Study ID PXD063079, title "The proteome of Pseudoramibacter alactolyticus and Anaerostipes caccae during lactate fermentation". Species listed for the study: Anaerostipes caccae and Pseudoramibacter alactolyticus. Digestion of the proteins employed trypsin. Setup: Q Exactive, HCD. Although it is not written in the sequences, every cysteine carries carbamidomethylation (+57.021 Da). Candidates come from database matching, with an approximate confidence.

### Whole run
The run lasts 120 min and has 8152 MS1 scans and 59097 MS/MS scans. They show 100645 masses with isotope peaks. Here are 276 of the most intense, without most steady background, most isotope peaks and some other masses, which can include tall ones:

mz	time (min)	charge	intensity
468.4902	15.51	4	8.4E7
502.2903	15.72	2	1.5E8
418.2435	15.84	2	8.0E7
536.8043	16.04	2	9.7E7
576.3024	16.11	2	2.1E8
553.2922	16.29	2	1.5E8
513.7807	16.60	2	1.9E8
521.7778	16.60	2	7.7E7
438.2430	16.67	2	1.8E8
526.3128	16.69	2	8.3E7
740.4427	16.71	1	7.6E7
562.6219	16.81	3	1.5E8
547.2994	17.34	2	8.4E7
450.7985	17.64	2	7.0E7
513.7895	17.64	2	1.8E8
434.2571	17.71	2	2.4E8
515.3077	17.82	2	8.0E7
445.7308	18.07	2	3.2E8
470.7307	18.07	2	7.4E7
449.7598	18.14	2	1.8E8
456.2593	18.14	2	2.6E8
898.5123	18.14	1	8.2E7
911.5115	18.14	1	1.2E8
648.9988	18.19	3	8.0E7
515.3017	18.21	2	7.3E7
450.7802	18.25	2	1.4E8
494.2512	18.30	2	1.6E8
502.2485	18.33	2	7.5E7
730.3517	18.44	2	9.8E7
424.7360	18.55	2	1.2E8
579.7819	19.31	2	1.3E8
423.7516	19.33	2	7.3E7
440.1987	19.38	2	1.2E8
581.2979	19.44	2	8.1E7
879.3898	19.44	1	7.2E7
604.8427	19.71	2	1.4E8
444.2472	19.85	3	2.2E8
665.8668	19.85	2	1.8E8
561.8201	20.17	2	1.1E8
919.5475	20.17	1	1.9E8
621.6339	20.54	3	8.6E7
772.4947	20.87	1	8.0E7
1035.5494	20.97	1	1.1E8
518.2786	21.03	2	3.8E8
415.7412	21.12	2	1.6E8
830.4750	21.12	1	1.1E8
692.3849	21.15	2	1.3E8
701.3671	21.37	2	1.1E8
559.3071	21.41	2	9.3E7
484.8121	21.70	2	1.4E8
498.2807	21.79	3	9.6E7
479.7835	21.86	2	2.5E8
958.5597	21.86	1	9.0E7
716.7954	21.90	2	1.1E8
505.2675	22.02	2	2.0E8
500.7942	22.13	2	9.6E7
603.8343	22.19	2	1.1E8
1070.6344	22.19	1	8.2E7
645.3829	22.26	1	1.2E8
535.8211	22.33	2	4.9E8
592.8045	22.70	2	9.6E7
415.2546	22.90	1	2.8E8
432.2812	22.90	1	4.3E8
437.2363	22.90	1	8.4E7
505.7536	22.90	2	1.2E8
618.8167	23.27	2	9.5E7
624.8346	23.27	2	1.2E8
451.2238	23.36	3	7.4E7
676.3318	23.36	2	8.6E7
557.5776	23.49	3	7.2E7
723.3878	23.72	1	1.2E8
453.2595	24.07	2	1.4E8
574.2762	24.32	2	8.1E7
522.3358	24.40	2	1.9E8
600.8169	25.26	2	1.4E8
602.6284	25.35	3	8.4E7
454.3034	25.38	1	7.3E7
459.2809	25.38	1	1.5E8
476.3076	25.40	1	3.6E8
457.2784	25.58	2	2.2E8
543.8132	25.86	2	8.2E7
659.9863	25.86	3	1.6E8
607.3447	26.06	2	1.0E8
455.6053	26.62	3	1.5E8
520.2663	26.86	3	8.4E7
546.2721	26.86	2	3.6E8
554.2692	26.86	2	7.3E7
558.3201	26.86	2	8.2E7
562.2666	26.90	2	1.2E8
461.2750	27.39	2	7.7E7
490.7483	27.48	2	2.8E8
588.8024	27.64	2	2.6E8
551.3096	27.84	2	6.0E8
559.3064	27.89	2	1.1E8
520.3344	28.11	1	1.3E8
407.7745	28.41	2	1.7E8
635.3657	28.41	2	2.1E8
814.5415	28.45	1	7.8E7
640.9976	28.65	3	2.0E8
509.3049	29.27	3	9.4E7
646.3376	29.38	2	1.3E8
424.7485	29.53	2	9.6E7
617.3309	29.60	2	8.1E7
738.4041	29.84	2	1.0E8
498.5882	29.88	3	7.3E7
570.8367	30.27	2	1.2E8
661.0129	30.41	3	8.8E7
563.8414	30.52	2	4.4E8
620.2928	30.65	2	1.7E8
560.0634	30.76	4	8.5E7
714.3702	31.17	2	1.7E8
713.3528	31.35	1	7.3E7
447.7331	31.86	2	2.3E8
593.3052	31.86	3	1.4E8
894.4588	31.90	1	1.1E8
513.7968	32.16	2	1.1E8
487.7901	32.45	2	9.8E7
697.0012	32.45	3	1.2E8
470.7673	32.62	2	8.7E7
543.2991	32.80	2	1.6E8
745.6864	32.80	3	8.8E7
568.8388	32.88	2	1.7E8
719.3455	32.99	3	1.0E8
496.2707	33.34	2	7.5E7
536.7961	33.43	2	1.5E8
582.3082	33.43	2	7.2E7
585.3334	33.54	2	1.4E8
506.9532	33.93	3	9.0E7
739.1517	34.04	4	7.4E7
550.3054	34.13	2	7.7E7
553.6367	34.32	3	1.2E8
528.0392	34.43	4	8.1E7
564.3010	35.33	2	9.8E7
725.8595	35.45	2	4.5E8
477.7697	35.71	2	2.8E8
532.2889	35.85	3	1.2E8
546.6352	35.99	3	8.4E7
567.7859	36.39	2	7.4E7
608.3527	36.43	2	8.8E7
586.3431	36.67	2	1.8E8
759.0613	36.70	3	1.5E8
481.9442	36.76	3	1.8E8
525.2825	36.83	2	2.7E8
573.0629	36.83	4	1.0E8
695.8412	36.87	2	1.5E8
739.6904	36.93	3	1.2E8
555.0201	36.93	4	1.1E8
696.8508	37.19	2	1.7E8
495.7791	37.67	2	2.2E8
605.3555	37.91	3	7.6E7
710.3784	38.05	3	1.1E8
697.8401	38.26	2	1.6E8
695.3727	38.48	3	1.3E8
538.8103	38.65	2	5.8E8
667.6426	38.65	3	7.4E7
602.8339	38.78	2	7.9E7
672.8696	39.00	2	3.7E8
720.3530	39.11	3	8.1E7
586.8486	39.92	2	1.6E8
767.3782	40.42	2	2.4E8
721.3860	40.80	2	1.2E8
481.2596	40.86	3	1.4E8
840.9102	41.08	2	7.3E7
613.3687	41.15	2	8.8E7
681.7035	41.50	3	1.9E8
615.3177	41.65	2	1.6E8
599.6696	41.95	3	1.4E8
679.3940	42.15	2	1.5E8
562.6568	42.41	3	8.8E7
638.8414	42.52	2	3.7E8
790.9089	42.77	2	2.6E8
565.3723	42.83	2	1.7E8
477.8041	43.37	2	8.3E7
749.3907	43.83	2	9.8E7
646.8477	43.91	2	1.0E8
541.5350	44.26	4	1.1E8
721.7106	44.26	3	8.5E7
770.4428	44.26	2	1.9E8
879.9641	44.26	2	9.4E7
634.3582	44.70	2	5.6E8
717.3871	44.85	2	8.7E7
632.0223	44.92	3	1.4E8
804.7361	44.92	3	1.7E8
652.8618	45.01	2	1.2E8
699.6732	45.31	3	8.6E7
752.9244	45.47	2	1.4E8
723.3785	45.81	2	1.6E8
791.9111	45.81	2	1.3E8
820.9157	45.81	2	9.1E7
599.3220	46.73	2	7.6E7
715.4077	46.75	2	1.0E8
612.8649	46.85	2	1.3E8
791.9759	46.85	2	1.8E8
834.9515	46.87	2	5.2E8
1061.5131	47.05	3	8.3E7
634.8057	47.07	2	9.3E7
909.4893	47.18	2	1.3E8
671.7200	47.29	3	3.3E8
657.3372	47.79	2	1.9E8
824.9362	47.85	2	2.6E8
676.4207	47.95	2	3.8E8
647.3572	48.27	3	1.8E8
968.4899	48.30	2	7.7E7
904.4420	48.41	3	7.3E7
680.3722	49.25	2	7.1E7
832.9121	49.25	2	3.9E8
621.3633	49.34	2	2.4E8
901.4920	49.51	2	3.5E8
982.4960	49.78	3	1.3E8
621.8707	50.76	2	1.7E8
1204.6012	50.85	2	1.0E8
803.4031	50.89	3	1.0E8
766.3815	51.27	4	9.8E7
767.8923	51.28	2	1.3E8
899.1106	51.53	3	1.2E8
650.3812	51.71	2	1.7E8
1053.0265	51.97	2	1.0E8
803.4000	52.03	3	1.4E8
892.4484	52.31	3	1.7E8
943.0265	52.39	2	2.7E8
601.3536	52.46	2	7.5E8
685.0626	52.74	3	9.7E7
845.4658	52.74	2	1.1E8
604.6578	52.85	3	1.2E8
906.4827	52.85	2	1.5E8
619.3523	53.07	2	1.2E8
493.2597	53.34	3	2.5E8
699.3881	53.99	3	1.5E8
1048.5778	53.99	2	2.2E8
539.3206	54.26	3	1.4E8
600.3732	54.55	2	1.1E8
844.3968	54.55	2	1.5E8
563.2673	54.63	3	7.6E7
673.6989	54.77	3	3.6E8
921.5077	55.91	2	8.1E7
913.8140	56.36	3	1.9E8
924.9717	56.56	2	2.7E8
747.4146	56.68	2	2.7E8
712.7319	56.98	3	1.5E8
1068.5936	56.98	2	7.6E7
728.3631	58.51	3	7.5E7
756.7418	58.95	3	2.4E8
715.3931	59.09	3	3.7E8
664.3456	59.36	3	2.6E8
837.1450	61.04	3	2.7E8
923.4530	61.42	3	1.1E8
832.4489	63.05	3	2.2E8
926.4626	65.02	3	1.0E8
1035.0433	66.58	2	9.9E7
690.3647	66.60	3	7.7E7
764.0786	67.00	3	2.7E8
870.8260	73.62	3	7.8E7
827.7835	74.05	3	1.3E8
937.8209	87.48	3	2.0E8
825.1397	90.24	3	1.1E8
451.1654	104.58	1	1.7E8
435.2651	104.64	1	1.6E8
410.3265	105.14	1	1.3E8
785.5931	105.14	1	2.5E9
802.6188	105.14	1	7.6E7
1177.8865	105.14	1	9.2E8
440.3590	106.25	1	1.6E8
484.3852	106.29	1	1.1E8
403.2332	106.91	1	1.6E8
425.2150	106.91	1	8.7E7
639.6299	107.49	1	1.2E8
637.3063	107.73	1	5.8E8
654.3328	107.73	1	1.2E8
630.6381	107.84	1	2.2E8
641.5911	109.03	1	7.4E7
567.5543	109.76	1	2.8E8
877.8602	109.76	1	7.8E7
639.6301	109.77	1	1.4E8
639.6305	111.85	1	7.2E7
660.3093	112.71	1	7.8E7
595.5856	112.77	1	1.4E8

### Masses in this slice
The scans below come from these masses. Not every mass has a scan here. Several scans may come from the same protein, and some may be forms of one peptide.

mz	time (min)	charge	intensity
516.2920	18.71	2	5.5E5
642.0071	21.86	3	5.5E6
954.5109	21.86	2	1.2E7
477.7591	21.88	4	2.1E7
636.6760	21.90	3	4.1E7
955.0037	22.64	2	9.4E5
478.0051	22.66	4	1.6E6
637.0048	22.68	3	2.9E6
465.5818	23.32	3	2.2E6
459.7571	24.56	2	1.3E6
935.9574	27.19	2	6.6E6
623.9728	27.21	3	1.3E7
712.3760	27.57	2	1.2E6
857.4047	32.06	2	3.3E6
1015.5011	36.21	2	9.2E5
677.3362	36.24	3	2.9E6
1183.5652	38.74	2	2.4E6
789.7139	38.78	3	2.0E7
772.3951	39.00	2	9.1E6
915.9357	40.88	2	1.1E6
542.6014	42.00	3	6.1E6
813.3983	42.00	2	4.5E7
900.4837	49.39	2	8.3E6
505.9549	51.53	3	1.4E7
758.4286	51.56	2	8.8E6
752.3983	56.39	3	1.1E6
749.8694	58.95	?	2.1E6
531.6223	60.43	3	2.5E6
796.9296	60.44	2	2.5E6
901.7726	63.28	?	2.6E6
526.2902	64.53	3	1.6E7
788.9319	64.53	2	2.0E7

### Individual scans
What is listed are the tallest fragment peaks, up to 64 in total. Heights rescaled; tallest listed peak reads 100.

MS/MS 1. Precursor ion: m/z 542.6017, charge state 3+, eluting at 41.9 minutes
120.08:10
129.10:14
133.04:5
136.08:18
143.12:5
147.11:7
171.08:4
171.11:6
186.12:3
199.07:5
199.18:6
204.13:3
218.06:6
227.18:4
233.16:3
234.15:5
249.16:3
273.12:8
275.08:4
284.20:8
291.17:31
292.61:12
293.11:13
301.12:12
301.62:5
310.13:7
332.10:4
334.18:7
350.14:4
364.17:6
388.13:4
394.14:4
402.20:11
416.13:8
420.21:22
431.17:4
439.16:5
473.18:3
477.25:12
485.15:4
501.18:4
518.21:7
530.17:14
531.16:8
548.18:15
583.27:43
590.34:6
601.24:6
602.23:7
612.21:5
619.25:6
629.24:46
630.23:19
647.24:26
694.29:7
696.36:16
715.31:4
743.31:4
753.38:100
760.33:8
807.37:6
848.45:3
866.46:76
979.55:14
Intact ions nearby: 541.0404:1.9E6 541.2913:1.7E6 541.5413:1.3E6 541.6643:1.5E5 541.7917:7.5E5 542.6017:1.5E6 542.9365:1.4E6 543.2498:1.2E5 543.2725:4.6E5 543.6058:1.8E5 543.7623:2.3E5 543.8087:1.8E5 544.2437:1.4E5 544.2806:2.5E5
Assigned peaks: 147.11 [y1+ +K], 234.15 [y2+ +S], 291.17 [y3+ +G], 420.21 [y4+ +E], 583.27 [y5+ +Y], 696.36 [y6+ +L], 753.38 [y7+ +G], 866.46 [y8+ +I], 979.55 [y9+ +I], 548.18 [b5+], 647.24 [b6+ +V], 760.33 [b7+ +I], 129.10 [y1-H2O+], 402.20 [y4-H2O+], 848.45 [y8-H2O+], 199.07 [b2-H2O+], 416.13 [b4-H2O+], 530.17 [b5-H2O+], 629.24 [b6-H2O+], 630.23 [b6-NH3+], 619.25 [a6+], 143.12 [internal IG-CO], 171.11 [internal IG], 199.18 [internal II-CO], 218.06 [internal GC], 227.18 [internal II], 275.08 [internal CN], 284.20 [internal IIG], 293.11 [internal YE], 332.10 [internal GCN], 334.18 [internal GLY], 350.14 [internal YEG], 431.17 [internal GCNV], 133.04 [imm(C(cam))], 136.08 [imm(Y)]
Best candidate: ESGCNVIIGLYEGSK 0.99

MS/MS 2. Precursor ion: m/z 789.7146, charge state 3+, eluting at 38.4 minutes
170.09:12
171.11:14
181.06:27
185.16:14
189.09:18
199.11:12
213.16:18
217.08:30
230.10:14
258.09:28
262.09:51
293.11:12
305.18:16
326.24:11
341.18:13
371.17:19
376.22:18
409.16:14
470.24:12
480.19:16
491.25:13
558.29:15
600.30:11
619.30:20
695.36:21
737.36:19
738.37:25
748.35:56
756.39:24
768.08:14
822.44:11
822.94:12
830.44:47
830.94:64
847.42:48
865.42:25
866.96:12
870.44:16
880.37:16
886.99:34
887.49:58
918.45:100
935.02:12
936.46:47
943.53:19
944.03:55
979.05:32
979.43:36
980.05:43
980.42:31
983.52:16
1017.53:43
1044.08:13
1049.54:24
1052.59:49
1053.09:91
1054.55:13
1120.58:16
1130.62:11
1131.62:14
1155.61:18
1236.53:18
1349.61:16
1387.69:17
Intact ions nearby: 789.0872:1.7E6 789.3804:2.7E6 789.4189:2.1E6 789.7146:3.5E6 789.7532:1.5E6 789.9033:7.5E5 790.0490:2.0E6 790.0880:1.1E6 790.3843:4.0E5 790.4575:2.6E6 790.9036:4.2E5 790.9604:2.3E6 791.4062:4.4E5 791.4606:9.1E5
Assigned peaks: 305.18 [y3+ +TGK], 376.22 [y4+ +A], 491.25 [y5+ +D], 619.30 [y6+ +Q], 748.35 [y7+ +E], 847.42 [y8+ +V], 918.45 [y9+ +A], 1017.53 [y10+ +V], 1130.62 [y11+ +L], 1387.69 [y13+ +PC], 217.08 [b2+ +SE], 880.37 [b8+], 979.43 [b9+ +V], 1236.53 [b11+ +PC], 1349.61 [b12+ +L], 865.42 [b16-H2O++], 189.09 [a2+], 371.17 [internal PCL], 470.24 [internal VPCL], 1131.62 [y11+ isotope]
Best candidate: SEYEEGKGVPCLVAVEQDATGK as its M+1 isotope 0.99

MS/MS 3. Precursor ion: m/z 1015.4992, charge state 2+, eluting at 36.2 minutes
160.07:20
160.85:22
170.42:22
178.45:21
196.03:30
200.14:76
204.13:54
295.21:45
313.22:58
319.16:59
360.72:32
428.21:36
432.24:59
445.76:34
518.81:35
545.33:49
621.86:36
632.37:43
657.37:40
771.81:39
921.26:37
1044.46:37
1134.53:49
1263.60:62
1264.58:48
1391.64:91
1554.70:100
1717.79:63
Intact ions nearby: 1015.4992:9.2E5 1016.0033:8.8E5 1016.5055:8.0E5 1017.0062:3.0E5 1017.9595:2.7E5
Assigned peaks: 204.13 [y2+ +GK], 319.16 [y3+ +D], 432.24 [y4+ +L], 545.33 [y5+ +L], 632.37 [y6+ +S], 1134.53 [y10+], 1263.60 [y11+ +E], 1391.64 [y12+ +Q], 1554.70 [y13+ +Y], 1717.79 [y14+ +Y], 200.14 [b2+ +AK], 313.22 [b3+ +I], 295.21 [b3-H2O+]
Best candidate: AKIYYQEDCNLSLLDGK 0.99

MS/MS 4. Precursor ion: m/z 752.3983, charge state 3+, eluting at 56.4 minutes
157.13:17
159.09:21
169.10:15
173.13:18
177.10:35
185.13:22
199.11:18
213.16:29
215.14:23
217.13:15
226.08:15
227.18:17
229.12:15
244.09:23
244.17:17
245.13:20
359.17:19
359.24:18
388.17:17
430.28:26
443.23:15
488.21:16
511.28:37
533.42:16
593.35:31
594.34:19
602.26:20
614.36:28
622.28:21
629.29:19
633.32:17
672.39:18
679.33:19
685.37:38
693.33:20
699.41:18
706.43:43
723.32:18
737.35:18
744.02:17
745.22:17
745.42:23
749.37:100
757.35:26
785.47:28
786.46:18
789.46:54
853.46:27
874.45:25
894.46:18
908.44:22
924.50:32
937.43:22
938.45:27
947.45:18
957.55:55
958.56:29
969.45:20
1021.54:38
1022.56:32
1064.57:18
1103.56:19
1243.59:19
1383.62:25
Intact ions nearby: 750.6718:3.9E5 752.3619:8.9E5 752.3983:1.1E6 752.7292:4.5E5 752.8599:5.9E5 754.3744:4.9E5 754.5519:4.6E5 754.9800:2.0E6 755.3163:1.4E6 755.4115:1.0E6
Assigned peaks: 629.29 [y5+], 757.35 [y6+ +Q], 443.23 [y7++ +K], 622.28 [y10++ +NDE], 672.39 [b6+], 785.47 [b7+ +I], 685.37 [b12++]
Best candidate: KADIIMILINDEKQATM(ox)YK as its M+1 isotope 0.15 or KADIIMILIN(deam)DEKQATM(ox)YK 0.10
Deamidation and a 13C precursor both add about 1 Da.

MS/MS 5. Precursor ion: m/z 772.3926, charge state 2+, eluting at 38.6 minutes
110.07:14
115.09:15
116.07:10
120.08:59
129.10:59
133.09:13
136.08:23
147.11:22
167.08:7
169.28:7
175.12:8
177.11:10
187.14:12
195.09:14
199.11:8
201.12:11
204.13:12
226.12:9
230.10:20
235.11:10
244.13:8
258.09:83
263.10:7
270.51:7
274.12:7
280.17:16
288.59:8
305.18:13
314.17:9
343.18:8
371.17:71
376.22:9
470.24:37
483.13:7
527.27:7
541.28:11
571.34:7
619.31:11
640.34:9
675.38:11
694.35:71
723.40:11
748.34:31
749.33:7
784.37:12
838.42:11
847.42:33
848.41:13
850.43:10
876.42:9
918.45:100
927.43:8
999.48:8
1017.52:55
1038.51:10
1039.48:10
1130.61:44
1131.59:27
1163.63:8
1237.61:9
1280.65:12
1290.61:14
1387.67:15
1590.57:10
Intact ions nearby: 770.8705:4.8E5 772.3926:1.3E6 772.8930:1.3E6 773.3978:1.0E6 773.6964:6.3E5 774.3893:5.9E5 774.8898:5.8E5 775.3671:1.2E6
Assigned peaks: 147.11 [y1+ +K], 204.13 [y2+ +G], 305.18 [y3+ +T], 376.22 [y4+ +A], 619.31 [y6+ +QD], 748.34 [y7+ +E], 847.42 [y8+ +V], 918.45 [y9+ +A], 1017.52 [y10+ +V], 1130.61 [y11+ +L], 1387.67 [y13+ +PC], 694.35 [y13++], 527.27 [b5+], 129.10 [a2+], 371.17 [internal PCL], 470.24 [internal VPCL], 541.28 [internal PCLVA]
Best candidate: GVPCLVAVEQDATGK 0.99

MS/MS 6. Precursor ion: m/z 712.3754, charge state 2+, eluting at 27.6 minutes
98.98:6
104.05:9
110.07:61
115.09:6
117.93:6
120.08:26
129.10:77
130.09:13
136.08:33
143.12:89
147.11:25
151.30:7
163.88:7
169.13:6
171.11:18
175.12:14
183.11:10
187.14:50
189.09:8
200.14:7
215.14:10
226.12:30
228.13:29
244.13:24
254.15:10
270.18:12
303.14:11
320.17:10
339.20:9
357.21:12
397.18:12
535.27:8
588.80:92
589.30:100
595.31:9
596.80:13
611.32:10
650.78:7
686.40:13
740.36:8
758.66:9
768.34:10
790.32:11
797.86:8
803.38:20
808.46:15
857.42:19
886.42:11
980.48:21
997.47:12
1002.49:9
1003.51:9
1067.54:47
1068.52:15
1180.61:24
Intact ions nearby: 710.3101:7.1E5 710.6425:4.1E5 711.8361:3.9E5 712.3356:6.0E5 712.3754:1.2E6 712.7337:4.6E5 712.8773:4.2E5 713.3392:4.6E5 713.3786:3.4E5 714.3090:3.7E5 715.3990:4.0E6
Assigned peaks: 147.11 [y1+ +K], 808.46 [y8+], 1067.54 [y11+ +SGD], 1180.61 [y12+ +L], 244.13 [b2+ +DK], 357.21 [b3+ +L], 129.10 [y1-H2O+], 130.09 [y1-NH3+], 226.12 [b2-H2O+], 339.20 [b3-H2O+], 1002.49 [b10-H2O+], 120.08 [imm(F)]
Best candidate: DKLSGDGFTVGSIK 0.85

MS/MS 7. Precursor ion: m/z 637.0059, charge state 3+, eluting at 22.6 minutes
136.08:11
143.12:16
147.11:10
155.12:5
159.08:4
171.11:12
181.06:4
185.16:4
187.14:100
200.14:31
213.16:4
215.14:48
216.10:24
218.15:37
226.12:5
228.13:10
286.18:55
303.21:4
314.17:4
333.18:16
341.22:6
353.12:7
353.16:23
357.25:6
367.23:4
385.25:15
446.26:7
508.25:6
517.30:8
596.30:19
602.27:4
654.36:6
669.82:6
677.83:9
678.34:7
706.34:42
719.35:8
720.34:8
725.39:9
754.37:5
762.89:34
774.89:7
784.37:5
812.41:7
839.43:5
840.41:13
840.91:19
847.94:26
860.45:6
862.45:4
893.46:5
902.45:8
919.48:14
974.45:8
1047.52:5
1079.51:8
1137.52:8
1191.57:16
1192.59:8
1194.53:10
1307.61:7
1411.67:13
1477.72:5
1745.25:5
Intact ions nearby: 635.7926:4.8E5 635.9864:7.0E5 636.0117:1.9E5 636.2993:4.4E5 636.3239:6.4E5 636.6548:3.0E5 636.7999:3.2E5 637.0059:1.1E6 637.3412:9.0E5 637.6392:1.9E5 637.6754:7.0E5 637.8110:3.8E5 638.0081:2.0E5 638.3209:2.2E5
Assigned peaks: 147.11 [y1+ +K], 218.15 [y2+ +A], 333.18 [y3+ +N(deam)], 446.26 [y4+ +L], 517.30 [y5+ +A], 654.36 [y6+ +H], 725.39 [y7+ +A], 919.48 [y9+ +GH], 1047.52 [y10+ +Q], 1191.57 [y12+ +GS], 596.30 [y12++], 677.83 [y13++ +Y], 1411.67 [y14+ +G], 706.34 [y14++], 762.89 [y15++ +I], 812.41 [y16++ +V], 847.94 [y17++ +A], 215.14 [b2+ +TI], 286.18 [b3+ +A], 385.25 [b4+ +V], 862.45 [b9+], 200.14 [y2-H2O+], 902.45 [y9-NH3+], 754.37 [y15-NH3++], 839.43 [y17-NH3++], 367.23 [b4-H2O+], 187.14 [a2+], 357.25 [a4+], 143.12 [internal AV-CO], 171.11 [internal AV], 185.16 [internal VI-CO], 213.16 [internal VI], 216.10 [internal SQ], 341.22 [internal AVIG], 136.08 [imm(Y)]
Best candidate: TIAVIGYGSQGHAHALN(deam)AK 0.99

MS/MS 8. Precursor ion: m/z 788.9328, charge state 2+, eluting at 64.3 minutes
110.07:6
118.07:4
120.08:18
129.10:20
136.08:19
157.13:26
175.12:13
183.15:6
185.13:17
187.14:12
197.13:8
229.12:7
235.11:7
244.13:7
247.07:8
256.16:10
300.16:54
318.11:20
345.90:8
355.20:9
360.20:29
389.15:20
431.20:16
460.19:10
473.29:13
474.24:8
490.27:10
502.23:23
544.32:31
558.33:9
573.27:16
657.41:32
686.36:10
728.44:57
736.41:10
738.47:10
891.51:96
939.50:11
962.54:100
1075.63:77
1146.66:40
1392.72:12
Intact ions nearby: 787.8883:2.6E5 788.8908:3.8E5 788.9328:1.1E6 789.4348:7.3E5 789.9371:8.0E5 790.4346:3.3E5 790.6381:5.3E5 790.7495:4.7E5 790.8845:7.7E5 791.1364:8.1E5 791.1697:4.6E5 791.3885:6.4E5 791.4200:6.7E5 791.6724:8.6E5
Assigned peaks: 175.12 [y1+ +R], 360.20 [y4+ +GGA], 473.29 [y5+ +I], 544.32 [y6+ +A], 657.41 [y7+ +L], 728.44 [y8+ +A], 891.51 [y9+ +Y], 962.54 [y10+ +A], 1075.63 [y11+ +L], 1146.66 [y12+ +A], 185.13 [b2+ +AL], 300.16 [b3+ +D], 431.20 [b4+ +M], 502.23 [b5+ +A], 686.36 [b7+ +LA], 157.13 [a2+], 474.24 [a5+], 229.12 [internal LD], 235.11 [internal AY], 247.07 [internal DM], 256.16 [internal ALA], 318.11 [internal DMA], 136.08 [imm(Y)]
Best candidate: ALDMALAYALAIGGAR 0.99

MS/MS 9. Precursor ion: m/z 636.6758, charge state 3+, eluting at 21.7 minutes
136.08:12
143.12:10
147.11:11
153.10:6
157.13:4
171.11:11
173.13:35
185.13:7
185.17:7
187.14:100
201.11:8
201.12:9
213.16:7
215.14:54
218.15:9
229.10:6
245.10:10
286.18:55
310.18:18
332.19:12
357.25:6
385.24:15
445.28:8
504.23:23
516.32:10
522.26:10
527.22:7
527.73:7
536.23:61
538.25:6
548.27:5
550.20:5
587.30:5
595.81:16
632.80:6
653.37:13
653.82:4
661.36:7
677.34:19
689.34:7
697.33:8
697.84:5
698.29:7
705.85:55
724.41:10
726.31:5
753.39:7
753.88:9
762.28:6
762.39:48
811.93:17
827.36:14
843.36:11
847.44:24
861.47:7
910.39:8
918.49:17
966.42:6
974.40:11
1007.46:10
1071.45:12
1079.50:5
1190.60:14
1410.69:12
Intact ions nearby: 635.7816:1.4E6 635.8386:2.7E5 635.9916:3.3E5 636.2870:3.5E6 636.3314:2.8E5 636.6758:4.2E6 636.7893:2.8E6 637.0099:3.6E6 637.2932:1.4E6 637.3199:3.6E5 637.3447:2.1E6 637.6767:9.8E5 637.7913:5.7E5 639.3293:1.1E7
Compared with scan 7, the neutral mass is about 0.99 Da lighter. Shared peaks include that scan's b2+, b3+, b4+, y1+ and y2+. Moved by the same mass: that scan's y3+ to 332.19, y4+ to 445.28, y6+ to 653.37, y7+ to 724.41, y9+ to 918.49.
Assigned peaks: 147.11 [y1+ +K], 218.15 [y2+ +A], 332.19 [y3+ +N], 445.28 [y4+ +L], 516.32 [y5+ +A], 653.37 [y6+ +H], 724.41 [y7+ +A], 861.47 [y8+ +H], 918.49 [y9+ +G], 1190.60 [y12+ +GSQ], 595.81 [y12++], 677.34 [y13++ +Y], 1410.69 [y14+ +G], 705.85 [y14++], 762.39 [y15++ +I], 811.93 [y16++ +V], 847.44 [y17++ +A], 215.14 [b2+ +TI], 286.18 [b3+ +A], 385.24 [b4+ +V], 201.12 [y2-NH3+], 697.33 [y14-NH3++], 753.39 [y15-H2O++], 753.88 [y15-NH3++], 187.14 [a2+], 357.25 [a4+], 143.12 [internal AV-CO], 157.13 [internal IA-CO], 171.11 [internal AV], 185.13 [internal IA], 185.17 [internal VI-CO], 213.16 [internal VI], 136.08 [imm(Y)]
Best candidate: TIAVIGYGSQGHAHALNAK 0.99
Likely interfering peptide: SLPM(ox)TGM(ox)PDYK, charge 2, m/z 636.29; its peaks: 310.18 [y2+], 522.26 [y4+], 726.31 [y6+], 827.36 [y7+], 974.40 [y8+], 1071.45 [y9+]

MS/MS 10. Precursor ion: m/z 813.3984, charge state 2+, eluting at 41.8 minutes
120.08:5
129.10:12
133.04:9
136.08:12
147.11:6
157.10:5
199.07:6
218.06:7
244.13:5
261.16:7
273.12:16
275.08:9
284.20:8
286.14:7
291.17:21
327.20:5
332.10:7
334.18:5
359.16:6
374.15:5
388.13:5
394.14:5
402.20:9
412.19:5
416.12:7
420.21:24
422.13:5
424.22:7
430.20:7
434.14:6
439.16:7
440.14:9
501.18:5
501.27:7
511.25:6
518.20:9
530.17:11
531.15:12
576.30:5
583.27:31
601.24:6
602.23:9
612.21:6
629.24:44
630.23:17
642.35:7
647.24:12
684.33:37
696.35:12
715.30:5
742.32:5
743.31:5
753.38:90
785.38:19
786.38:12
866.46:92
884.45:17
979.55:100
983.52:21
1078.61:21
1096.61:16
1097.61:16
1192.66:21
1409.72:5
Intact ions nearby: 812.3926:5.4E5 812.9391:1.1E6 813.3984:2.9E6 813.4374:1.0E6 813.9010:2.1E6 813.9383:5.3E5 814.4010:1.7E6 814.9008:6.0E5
Same neutral mass as scan 1, in a different charge state and at about the same time. Recurring here: that scan's y1+, y3+, y4+, y5+, y6+, y7+, y8+ and y9+.
Assigned peaks: 147.11 [y1+ +K], 291.17 [y3+ +GS], 420.21 [y4+ +E], 583.27 [y5+ +Y], 696.35 [y6+ +L], 753.38 [y7+ +G], 866.46 [y8+ +I], 979.55 [y9+ +I], 1078.61 [y10+ +V], 1192.66 [y11+ +N], 1409.72 [y13+ +GC], 434.14 [b4+], 647.24 [b6+ +NV], 129.10 [y1-H2O+], 402.20 [y4-H2O+], 199.07 [b2-H2O+], 416.12 [b4-H2O+], 530.17 [b5-H2O+], 531.15 [b5-NH3+], 629.24 [b6-H2O+], 630.23 [b6-NH3+], 742.32 [b7-H2O+], 743.31 [b7-NH3+], 218.06 [internal GC], 275.08 [internal CN], 284.20 [internal IIG], 327.20 [internal NVI], 332.10 [internal GCN], 334.18 [internal GLY], 374.15 [internal CNV], 133.04 [imm(C(cam))], 136.08 [imm(Y)]
Best candidate: ESGCNVIIGLYEGSK 0.99
Likely interfering peptide: VGSDGLLVVTPYYNK, charge 2, m/z 812.94; its peaks: 157.10 [b2+], 244.13 [b3+], 261.16 [y2+], 359.16 [b4+], 424.22 [y3+], 642.35 [b7+], 684.33 [y5+], 785.38 [y6+], 884.45 [y7+], 983.52 [y8+], 1096.61 [y9+]

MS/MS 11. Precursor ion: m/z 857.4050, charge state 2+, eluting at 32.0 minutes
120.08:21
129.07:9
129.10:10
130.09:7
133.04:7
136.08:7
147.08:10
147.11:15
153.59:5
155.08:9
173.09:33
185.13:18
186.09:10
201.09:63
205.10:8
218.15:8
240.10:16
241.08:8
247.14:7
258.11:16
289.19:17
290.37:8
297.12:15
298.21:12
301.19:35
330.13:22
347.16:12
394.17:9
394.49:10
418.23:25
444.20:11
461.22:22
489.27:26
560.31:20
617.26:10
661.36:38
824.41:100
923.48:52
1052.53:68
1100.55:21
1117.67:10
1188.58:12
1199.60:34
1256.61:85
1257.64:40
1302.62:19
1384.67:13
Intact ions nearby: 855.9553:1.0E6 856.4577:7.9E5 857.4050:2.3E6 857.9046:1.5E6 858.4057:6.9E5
Assigned peaks: 147.11 [y1+ +K], 218.15 [y2+ +A], 289.19 [y3+ +A], 418.23 [y4+ +E], 489.27 [y5+ +A], 560.31 [y6+ +A], 661.36 [y7+ +T], 824.41 [y8+ +Y], 923.48 [y9+ +V], 1052.53 [y10+ +E], 1199.60 [y11+ +F], 1256.61 [y12+ +G], 1384.67 [y13+ +Q], 201.09 [b2+ +AE], 330.13 [b3+ +E], 129.10 [y1-H2O+], 130.09 [y1-NH3+], 173.09 [a2+], 186.09 [internal QG], 205.10 [internal GF], 240.10 [internal EQ-H2O], 258.11 [internal EQ], 120.08 [imm(F)], 136.08 [imm(Y)]
Best candidate: AEEQGFEVYTAAEAAK 0.99

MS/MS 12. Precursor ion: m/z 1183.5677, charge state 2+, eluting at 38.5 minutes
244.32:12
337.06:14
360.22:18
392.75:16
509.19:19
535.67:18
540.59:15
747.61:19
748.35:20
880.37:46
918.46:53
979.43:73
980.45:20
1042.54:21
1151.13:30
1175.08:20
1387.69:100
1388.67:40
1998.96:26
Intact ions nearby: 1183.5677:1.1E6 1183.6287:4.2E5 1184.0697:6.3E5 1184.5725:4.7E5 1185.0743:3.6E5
Compared with scan 5, this peptide measures about 822.35 Da heavier. The peaks in common include scan 5's y7+, y9+ and y13+.
Assigned peaks: 748.35 [y7+], 918.46 [y9+ +AV], 1387.69 [y13+], 509.19 [b4+], 880.37 [b8+], 979.43 [b9+ +V]
Best candidate: SEYEEGKGVPCLVAVEQDATGK 0.60

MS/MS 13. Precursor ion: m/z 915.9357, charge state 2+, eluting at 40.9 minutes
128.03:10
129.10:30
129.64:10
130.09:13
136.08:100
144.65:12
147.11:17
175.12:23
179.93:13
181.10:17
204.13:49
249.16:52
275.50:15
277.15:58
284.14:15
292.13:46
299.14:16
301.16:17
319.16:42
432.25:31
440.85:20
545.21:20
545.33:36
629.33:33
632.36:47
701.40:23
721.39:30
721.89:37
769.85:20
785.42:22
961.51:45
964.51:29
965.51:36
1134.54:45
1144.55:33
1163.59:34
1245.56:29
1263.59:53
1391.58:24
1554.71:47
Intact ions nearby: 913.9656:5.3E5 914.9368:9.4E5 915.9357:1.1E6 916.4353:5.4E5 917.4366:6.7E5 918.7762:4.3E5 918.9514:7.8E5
Against scan 3, this peptide measures about 199.13 Da lighter. Recurring here: that scan's y2+, y3+, y4+, y5+, y6+, y10+, y11+ and y13+.
Assigned peaks: 147.11 [y1+ +K], 204.13 [y2+ +G], 319.16 [y3+ +D], 432.25 [y4+ +L], 545.33 [y5+ +L], 632.36 [y6+ +S], 1134.54 [y10+], 1263.59 [y11+ +E], 1554.71 [y13+ +YQ], 277.15 [b2+ +IY], 129.10 [y1-H2O+], 130.09 [y1-NH3+], 301.16 [y3-H2O+], 249.16 [a2+], 292.13 [internal YQ], 136.08 [imm(Y)]
Best candidate: IYYQEDCNLSLLDGK 0.99

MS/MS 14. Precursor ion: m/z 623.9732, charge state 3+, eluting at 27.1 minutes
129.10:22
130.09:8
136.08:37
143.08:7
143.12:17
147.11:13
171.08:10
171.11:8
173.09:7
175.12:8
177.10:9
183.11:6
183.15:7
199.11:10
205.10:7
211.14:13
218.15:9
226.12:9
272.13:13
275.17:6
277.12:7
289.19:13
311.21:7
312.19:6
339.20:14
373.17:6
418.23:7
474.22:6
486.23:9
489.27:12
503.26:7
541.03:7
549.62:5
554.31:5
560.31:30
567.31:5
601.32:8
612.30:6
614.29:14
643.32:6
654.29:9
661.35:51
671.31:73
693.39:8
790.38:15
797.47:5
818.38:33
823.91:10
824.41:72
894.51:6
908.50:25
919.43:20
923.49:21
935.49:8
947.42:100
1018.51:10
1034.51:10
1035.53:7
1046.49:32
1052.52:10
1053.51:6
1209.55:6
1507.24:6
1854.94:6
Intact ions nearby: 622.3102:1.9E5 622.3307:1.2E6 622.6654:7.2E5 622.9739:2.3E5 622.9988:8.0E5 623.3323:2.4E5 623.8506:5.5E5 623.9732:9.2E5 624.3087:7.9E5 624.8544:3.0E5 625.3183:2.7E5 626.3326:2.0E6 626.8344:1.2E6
Compared with scan 11, this peptide measures about 156.10 Da heavier. Recurring here: scan 11's y3+, y4+, y5+, y6+, y7+, y8+, y9+ and y10+. Shifted by that mass: that scan's b3+ to 486.23 (b4+ here).
Assigned peaks: 147.11 [y1+ +K], 218.15 [y2+ +A], 289.19 [y3+ +A], 418.23 [y4+ +E], 489.27 [y5+ +A], 560.31 [y6+ +A], 661.35 [y7+ +T], 824.41 [y8+ +Y], 923.49 [y9+ +V], 1052.52 [y10+ +E], 486.23 [b4+], 614.29 [b5+ +Q], 671.31 [b6+ +G], 818.38 [b7+ +F], 947.42 [b8+ +E], 474.22 [b8++], 1046.49 [b9+ +V], 1209.55 [b10+ +Y], 129.10 [y1-H2O+], 130.09 [y1-NH3+], 1034.51 [y10-H2O+], 654.29 [b6-NH3+], 643.32 [a6+], 790.38 [a7+], 919.43 [a8+], 143.08 [internal AA], 173.09 [internal TA], 177.10 [internal GF-CO], 205.10 [internal GF], 272.13 [internal AAE], 277.12 [internal FE], 373.17 [internal TAAE], 136.08 [imm(Y)]
Best candidate: RAEEQGFEVYTAAEAAK 0.99

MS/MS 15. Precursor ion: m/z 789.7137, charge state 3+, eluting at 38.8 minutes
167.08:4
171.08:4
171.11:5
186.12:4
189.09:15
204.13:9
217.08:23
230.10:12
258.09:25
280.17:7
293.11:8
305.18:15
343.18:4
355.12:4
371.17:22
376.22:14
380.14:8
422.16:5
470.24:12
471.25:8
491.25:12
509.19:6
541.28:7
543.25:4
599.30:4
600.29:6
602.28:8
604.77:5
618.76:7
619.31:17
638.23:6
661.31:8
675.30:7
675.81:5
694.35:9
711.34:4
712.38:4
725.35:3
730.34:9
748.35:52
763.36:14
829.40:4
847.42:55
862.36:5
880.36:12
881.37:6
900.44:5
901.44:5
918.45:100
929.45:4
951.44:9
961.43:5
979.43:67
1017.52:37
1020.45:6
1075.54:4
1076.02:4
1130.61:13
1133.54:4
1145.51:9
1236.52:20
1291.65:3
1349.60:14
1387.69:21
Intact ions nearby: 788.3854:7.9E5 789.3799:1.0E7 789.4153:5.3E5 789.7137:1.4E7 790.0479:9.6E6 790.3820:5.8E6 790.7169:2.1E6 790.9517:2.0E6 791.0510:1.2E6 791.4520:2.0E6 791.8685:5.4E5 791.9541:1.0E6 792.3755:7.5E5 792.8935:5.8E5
Assigned peaks: 204.13 [y2+ +GK], 305.18 [y3+ +T], 376.22 [y4+ +A], 491.25 [y5+ +D], 619.31 [y6+ +Q], 748.35 [y7+ +E], 847.42 [y8+ +V], 918.45 [y9+ +A], 1017.52 [y10+ +V], 1130.61 [y11+ +L], 1387.69 [y13+ +PC], 694.35 [y13++], 1075.54 [y20++], 217.08 [b2+ +SE], 380.14 [b3+ +Y], 509.19 [b4+ +E], 638.23 [b5+ +E], 880.36 [b8+ +GKG], 979.43 [b9+ +V], 1236.52 [b11+ +PC], 618.76 [b11++], 1349.60 [b12+ +L], 675.30 [b12++], 186.12 [y2-H2O+], 602.28 [y6-NH3+], 730.34 [y7-H2O+], 829.40 [y8-H2O+], 900.44 [y9-H2O+], 901.44 [y9-NH3+], 862.36 [b8-H2O+], 961.43 [b9-H2O+], 929.45 [b17-H2O++], 189.09 [a2+], 951.44 [a9+], 171.11 [internal VA], 230.10 [internal PC-CO], 258.09 [internal PC], 293.11 [internal EY], 371.17 [internal PCL], 422.16 [internal EYE], 470.24 [internal VPCL], 541.28 [internal PCLVA]
Best candidate: SEYEEGKGVPCLVAVEQDATGK as its M+1 isotope 0.99

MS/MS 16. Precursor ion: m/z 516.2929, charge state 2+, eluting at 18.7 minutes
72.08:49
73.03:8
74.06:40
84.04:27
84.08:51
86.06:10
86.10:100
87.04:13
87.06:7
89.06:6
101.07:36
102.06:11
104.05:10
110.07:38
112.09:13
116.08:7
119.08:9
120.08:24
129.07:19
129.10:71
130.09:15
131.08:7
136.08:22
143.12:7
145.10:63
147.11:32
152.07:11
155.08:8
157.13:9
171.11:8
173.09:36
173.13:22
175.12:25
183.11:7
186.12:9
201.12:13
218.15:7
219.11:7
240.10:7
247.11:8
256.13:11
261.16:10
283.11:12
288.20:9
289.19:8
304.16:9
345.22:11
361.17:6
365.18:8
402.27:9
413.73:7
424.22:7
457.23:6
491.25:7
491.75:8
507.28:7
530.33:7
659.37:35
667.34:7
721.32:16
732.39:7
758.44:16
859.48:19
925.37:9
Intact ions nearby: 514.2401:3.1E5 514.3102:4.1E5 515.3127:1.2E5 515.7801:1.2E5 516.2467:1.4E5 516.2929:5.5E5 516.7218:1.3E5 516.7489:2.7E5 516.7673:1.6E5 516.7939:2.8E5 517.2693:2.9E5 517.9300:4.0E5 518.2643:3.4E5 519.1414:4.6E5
Assigned peaks: 147.11 [y1+ +K], 218.15 [y2+ +A], 289.19 [y3+ +A], 402.27 [y4+ +L], 530.33 [y5+ +Q], 659.37 [y6+ +E], 758.44 [y7+ +V], 859.48 [y8+ +T], 173.09 [b2+ +TA], 129.10 [y1-H2O+], 130.09 [y1-NH3+], 201.12 [y2-NH3+], 155.08 [b2-H2O+], 256.13 [b3-H2O+], 74.06 [a1+], 145.10 [a2+], 507.28 [precursor-H2O++], 72.08 [imm(V)], 84.04 [imm(E-H2O)], 84.08 [imm(K-NH3)], 86.10 [imm(L/I)], 101.07 [imm(Q)], 102.06 [imm(E)]
Best candidate: TATVEQLAAK 0.99

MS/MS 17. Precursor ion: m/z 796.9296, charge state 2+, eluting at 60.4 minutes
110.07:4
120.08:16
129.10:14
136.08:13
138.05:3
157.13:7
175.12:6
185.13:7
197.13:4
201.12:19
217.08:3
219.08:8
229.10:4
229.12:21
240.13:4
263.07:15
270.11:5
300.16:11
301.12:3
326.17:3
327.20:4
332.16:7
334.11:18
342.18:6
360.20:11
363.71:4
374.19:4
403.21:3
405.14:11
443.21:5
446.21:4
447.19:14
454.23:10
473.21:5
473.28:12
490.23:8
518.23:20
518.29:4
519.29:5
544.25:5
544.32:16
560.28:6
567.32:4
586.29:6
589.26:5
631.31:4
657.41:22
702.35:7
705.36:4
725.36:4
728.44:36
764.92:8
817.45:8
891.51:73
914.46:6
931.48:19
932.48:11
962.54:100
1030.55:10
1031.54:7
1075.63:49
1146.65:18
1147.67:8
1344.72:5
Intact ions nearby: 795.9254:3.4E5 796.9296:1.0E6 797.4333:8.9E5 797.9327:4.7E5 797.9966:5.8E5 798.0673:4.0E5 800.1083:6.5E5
Against scan 8, the neutral mass is about 15.99 Da heavier. Recurring here: that scan's y4+, y5+, y6+, y7+, y8+, y9+, y10+ and y11+. Moved by the same mass: scan 8's b4+ to 447.19, b5+ to 518.23, b7+ to 702.35.
Assigned peaks: 175.12 [y1+ +R], 360.20 [y4+ +GGA], 473.28 [y5+ +I], 544.32 [y6+ +A], 657.41 [y7+ +L], 728.44 [y8+ +A], 891.51 [y9+ +Y], 962.54 [y10+ +A], 1075.63 [y11+ +L], 185.13 [b2+ +AL], 300.16 [b3+ +D], 447.19 [b4+ +M(ox)], 518.23 [b5+ +A], 631.31 [b6+ +L], 702.35 [b7+ +A], 1344.72 [y14-CH4SO+], 454.23 [b5-CH4SO+], 567.32 [b6-CH4SO+], 157.13 [a2+], 490.23 [a5+], 764.92 [precursor-CH4SO++], 201.12 [internal LD-CO], 219.08 [internal M(ox)A], 229.12 [internal LD], 263.07 [internal DM(ox)], 332.16 [internal M(ox)AL], 334.11 [internal DM(ox)A], 136.08 [imm(Y)]
Best candidate: ALDM(ox)ALAYALAIGGAR 0.99

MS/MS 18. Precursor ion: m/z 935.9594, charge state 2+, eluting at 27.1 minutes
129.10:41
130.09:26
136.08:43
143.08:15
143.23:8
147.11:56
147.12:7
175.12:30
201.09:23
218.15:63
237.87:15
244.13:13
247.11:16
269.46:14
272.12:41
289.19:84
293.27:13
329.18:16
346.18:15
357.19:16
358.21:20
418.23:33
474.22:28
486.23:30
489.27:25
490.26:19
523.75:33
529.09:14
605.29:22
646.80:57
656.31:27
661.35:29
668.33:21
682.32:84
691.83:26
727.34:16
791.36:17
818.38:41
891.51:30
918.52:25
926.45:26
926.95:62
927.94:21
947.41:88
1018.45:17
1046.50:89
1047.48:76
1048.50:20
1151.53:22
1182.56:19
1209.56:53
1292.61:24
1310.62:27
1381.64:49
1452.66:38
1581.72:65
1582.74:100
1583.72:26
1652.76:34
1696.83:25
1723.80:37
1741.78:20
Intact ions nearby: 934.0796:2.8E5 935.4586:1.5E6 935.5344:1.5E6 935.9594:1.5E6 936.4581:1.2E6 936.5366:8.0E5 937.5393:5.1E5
Assigned peaks: 147.11 [y1+ +K], 218.15 [y2+ +A], 289.19 [y3+ +A], 418.23 [y4+ +E], 489.27 [y5+ +A], 661.35 [y7+ +TA], 357.19 [b3+ +RAE], 486.23 [b4+ +E], 818.38 [b7+ +QGF], 947.41 [b8+ +E], 474.22 [b8++], 1046.50 [b9+ +V], 523.75 [b9++], 1209.56 [b10+ +Y], 605.29 [b10++], 1310.62 [b11+ +T], 1381.64 [b12+ +A], 1452.66 [b13+ +A], 1581.72 [b14+ +E], 791.36 [b14++], 1652.76 [b15+ +A], 1723.80 [b16+ +A], 129.10 [y1-H2O+], 130.09 [y1-NH3+], 1182.56 [y11-NH3+], 1292.61 [b11-H2O+], 646.80 [b11-H2O++], 682.32 [b12-H2O++], 926.45 [precursor-H2O++], 926.95 [precursor-NH3++], 143.08 [internal AA], 201.09 [internal AE], 244.13 [internal TAA], 272.12 [internal AAE], 136.08 [imm(Y)]
Best candidate: RAEEQGFEVYTAAEAAK as its M+1 isotope 0.99

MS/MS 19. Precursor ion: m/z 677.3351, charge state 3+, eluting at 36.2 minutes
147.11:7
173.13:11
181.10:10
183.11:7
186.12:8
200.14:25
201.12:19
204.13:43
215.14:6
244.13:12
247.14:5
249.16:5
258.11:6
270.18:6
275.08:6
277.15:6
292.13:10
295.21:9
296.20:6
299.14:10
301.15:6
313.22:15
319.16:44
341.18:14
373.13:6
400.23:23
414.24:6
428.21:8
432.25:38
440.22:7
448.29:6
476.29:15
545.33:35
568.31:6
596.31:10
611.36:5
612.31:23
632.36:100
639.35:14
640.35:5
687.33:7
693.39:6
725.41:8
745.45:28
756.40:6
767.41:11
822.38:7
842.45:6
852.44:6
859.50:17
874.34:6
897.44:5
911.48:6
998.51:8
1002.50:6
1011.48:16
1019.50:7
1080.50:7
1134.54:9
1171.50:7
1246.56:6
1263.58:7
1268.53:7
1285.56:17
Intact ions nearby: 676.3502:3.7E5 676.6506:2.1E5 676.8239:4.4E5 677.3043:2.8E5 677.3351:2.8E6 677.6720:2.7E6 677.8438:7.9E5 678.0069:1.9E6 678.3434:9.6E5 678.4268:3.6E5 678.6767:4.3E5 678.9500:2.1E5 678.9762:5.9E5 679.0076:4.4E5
Same neutral mass as scan 3, in a different charge state and at about the same time. Shared peaks include that scan's b3+, y2+, y3+, y4+, y5+, y6+, y10+ and y11+.
Assigned peaks: 147.11 [y1+ +K], 204.13 [y2+ +G], 319.16 [y3+ +D], 432.25 [y4+ +L], 545.33 [y5+ +L], 632.36 [y6+ +S], 745.45 [y7+ +L], 859.50 [y8+ +N], 1019.50 [y9+ +C], 1134.54 [y10+ +D], 1263.58 [y11+ +E], 200.14 [b2+ +AK], 313.22 [b3+ +I], 476.29 [b4+ +Y], 639.35 [b5+ +Y], 767.41 [b6+ +Q], 1011.48 [b8+ +ED], 1171.50 [b9+ +C], 1285.56 [b10+ +N], 186.12 [y2-H2O+], 301.15 [y3-H2O+], 414.24 [y4-H2O+], 1002.50 [y9-NH3+], 1246.56 [y11-NH3+], 687.33 [y12-H2O++], 183.11 [b2-NH3+], 295.21 [b3-H2O+], 296.20 [b3-NH3+], 440.22 [b7-NH3++], 1268.53 [b10-NH3+], 448.29 [a4+], 173.13 [internal LS-CO], 201.12 [internal LS], 249.16 [internal IY-CO], 258.11 [internal QE], 275.08 [internal CN], 277.15 [internal IY], 292.13 [internal YQ], 373.13 [internal QED], 568.31 [internal KIYY]
Best candidate: AKIYYQEDCNLSLLDGK 0.99

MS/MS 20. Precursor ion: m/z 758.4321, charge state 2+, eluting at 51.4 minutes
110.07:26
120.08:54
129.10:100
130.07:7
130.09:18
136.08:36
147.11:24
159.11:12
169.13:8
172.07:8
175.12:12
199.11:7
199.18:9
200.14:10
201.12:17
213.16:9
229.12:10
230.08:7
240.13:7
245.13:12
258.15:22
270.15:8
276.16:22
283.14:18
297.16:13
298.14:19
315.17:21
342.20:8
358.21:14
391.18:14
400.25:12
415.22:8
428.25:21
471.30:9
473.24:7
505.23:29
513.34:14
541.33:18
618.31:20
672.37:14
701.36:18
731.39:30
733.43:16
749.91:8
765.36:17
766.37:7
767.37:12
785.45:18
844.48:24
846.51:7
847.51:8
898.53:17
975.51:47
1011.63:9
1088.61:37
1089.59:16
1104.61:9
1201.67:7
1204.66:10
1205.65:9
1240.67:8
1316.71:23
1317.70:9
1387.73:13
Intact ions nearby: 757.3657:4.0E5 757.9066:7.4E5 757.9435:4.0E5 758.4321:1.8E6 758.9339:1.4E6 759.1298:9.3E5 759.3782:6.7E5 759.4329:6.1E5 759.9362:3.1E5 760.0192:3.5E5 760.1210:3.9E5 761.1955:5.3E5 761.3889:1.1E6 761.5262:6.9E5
Assigned peaks: 147.11 [y1+ +K], 276.16 [y2+ +E], 391.18 [y3+ +D], 505.23 [y4+ +N], 618.31 [y5+ +I], 731.39 [y6+ +L], 844.48 [y7+ +I], 975.51 [y8+ +M], 1088.61 [y9+ +I], 1201.67 [y10+ +I], 1316.71 [y11+ +D], 1387.73 [y12+ +A], 200.14 [b2+ +KA], 315.17 [b3+ +D], 428.25 [b4+ +I], 541.33 [b5+ +I], 672.37 [b6+ +M], 785.45 [b7+ +I], 898.53 [b8+ +L], 1011.63 [b9+ +I], 129.10 [y1-H2O+], 130.09 [y1-NH3+], 258.15 [y2-H2O+], 297.16 [b3-H2O+], 298.14 [b3-NH3+], 400.25 [a4+], 513.34 [a5+], 749.91 [precursor-NH3++], 201.12 [internal DI-CO], 229.12 [internal DI], 230.08 [internal ND], 245.13 [internal IM], 342.20 [internal DII], 358.21 [internal IIM], 471.30 [internal IIMI], 473.24 [internal DIIM]
Best candidate: KADIIMILINDEK 0.99

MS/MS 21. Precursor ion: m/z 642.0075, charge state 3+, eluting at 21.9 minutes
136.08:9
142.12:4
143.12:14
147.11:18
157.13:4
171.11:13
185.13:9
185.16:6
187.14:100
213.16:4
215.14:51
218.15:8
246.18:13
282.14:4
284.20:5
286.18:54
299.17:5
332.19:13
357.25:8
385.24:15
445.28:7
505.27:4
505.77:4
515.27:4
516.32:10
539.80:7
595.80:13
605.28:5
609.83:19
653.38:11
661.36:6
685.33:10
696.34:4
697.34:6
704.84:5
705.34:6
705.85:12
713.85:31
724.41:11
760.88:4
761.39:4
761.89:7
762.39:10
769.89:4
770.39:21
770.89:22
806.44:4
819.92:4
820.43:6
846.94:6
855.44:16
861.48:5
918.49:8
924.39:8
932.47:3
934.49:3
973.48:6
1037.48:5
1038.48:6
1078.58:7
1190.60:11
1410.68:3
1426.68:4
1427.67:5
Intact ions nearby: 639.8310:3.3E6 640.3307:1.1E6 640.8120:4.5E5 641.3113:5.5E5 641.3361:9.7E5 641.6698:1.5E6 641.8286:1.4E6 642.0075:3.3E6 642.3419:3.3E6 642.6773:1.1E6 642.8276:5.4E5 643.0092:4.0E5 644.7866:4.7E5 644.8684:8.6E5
Assigned peaks: nothing assigned
Best candidate: not identified

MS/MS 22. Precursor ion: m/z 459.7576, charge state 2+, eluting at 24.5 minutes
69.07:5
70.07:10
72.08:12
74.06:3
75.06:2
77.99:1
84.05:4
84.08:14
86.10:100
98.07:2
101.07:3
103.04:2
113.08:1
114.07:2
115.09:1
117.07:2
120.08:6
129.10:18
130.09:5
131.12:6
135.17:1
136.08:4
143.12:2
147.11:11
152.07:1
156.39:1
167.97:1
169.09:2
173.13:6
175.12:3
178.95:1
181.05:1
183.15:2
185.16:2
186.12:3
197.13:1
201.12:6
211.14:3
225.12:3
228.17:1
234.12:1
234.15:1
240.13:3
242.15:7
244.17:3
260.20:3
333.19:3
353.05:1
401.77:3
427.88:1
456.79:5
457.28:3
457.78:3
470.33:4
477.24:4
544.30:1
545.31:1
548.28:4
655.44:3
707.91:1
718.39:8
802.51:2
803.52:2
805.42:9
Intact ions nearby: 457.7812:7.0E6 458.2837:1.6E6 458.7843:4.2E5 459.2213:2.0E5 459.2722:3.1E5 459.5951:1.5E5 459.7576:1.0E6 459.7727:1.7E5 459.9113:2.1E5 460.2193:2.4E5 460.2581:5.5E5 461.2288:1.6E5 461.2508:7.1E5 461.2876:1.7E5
Assigned peaks: 147.11 [y1+ +K], 333.19 [y2+ +W], 477.24 [y4+ +GS], 548.28 [y5+ +A], 718.39 [y7+ +GL], 805.42 [y8+ +S], 201.12 [b2+ +IS], 129.10 [y1-H2O+], 130.09 [y1-NH3+], 240.13 [b3-H2O+], 173.13 [a2+], 242.15 [internal GLA], 84.08 [imm(K-NH3)], 86.10 [imm(L/I)]
Best candidate: ISGLAGSWK 0.99

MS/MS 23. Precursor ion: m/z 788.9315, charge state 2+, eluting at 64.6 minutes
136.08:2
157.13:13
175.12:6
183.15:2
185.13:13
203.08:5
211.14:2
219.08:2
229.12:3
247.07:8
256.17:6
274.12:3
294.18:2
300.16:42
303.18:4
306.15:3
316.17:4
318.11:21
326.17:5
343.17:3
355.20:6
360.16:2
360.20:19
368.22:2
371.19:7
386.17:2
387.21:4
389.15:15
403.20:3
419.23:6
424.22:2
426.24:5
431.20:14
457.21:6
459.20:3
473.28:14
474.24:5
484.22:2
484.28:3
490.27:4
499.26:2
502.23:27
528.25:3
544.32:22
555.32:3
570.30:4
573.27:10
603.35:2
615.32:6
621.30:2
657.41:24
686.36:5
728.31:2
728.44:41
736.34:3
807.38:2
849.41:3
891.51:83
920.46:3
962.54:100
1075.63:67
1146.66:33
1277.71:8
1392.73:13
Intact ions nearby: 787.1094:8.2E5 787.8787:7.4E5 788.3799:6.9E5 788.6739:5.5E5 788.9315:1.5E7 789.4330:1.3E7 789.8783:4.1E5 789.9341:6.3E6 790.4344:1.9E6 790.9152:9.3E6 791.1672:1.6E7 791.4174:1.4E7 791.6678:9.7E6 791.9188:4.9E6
Same precursor as scan 8 and at about the same time. The peaks in common include scan 8's y5+, y6+, y7+, y8+, y9+, y10+, y11+ and y12+.
Assigned peaks: 175.12 [y1+ +R], 303.18 [y3+ +GA], 360.20 [y4+ +G], 473.28 [y5+ +I], 544.32 [y6+ +A], 657.41 [y7+ +L], 728.44 [y8+ +A], 891.51 [y9+ +Y], 962.54 [y10+ +A], 1075.63 [y11+ +L], 1146.66 [y12+ +A], 1277.71 [y13+ +M], 1392.73 [y14+ +D], 185.13 [b2+ +AL], 300.16 [b3+ +D], 431.20 [b4+ +M], 502.23 [b5+ +A], 615.32 [b6+ +L], 686.36 [b7+ +A], 849.41 [b8+ +Y], 920.46 [b9+ +A], 343.17 [y4-NH3+], 484.22 [b5-H2O+], 157.13 [a2+], 403.20 [a4+], 474.24 [a5+], 203.08 [internal MA], 219.08 [internal DM-CO], 229.12 [internal LD], 247.07 [internal DM], 256.17 [internal ALA], 306.15 [internal AYA], 316.17 [internal MAL], 318.11 [internal DMA], 360.16 [internal LDM], 387.21 [internal MALA], 419.23 [internal ALAY], 136.08 [imm(Y)]
Best candidate: ALDMALAYALAIGGAR 0.99

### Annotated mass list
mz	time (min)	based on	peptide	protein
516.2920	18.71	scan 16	TATVEQLAAK	LytR family transcriptional regulator (B0MH11)
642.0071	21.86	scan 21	unassigned	-
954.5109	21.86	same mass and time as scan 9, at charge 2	TIAVIGYGSQGHAHALNAK	ilvC
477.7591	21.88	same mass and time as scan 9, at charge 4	TIAVIGYGSQGHAHALNAK	ilvC
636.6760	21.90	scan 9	TIAVIGYGSQGHAHALNAK	ilvC
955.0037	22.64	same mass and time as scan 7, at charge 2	TIAVIGYGSQGHAHALN(deam)AK	ilvC
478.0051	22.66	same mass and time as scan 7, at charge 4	TIAVIGYGSQGHAHALN(deam)AK	ilvC
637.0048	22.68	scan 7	TIAVIGYGSQGHAHALN(deam)AK	ilvC
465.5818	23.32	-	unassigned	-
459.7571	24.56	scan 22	ISGLAGSWK	LytR family transcriptional regulator (B0MH11)
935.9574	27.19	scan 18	RAEEQGFEVYTAAEAAK as its M+1 isotope	ilvC
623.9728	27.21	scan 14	RAEEQGFEVYTAAEAAK	ilvC
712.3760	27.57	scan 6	DKLSGDGFTVGSIK	LytR family transcriptional regulator (B0MH11)
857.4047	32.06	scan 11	AEEQGFEVYTAAEAAK	ilvC
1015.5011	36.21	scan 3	AKIYYQEDCNLSLLDGK	ilvC
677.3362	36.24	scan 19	AKIYYQEDCNLSLLDGK	ilvC
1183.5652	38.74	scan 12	SEYEEGKGVPCLVAVEQDATGK (uncertain)	ilvC, if the peptide is right
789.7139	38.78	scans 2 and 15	SEYEEGKGVPCLVAVEQDATGK as its M+1 isotope	ilvC
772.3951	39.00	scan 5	GVPCLVAVEQDATGK	ilvC
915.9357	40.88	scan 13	IYYQEDCNLSLLDGK	ilvC
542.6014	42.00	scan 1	ESGCNVIIGLYEGSK	ilvC
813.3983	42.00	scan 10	ESGCNVIIGLYEGSK	ilvC
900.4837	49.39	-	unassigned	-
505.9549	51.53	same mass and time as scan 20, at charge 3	KADIIMILINDEK	ilvC
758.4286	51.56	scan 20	KADIIMILINDEK	ilvC
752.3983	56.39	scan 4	KADIIMILINDEKQATM(ox)YK as its M+1 isotope (only a guess)	ilvC, if the peptide is right
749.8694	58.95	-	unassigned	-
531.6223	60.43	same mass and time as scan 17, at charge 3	ALDM(ox)ALAYALAIGGAR	ilvC
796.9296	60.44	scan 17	ALDM(ox)ALAYALAIGGAR	ilvC
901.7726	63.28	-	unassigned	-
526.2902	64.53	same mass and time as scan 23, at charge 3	ALDMALAYALAIGGAR	ilvC
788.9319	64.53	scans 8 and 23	ALDMALAYALAIGGAR	ilvC

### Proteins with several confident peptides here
- Scans 1, 2, 3, 5, 7, 8, 9, 10, 11, 13, 14, 15, 17, 18, 19, 20 and 23: 10 peptides of Ketol-acid reductoisomerase (NADP(+)) (ilvC, B0MCX7, Anaerostipes caccae). These scans cover residues 7-57, 61-90 and 144-181 of its 343 residues. Scans 4 and 12 may belong here too.
- Scans 6, 16 and 22: 3 peptides of LytR family transcriptional regulator (ANACAC_03248, B0MH11, Anaerostipes caccae). These scans cover residues 114-123 and 345-367 of its 420 residues.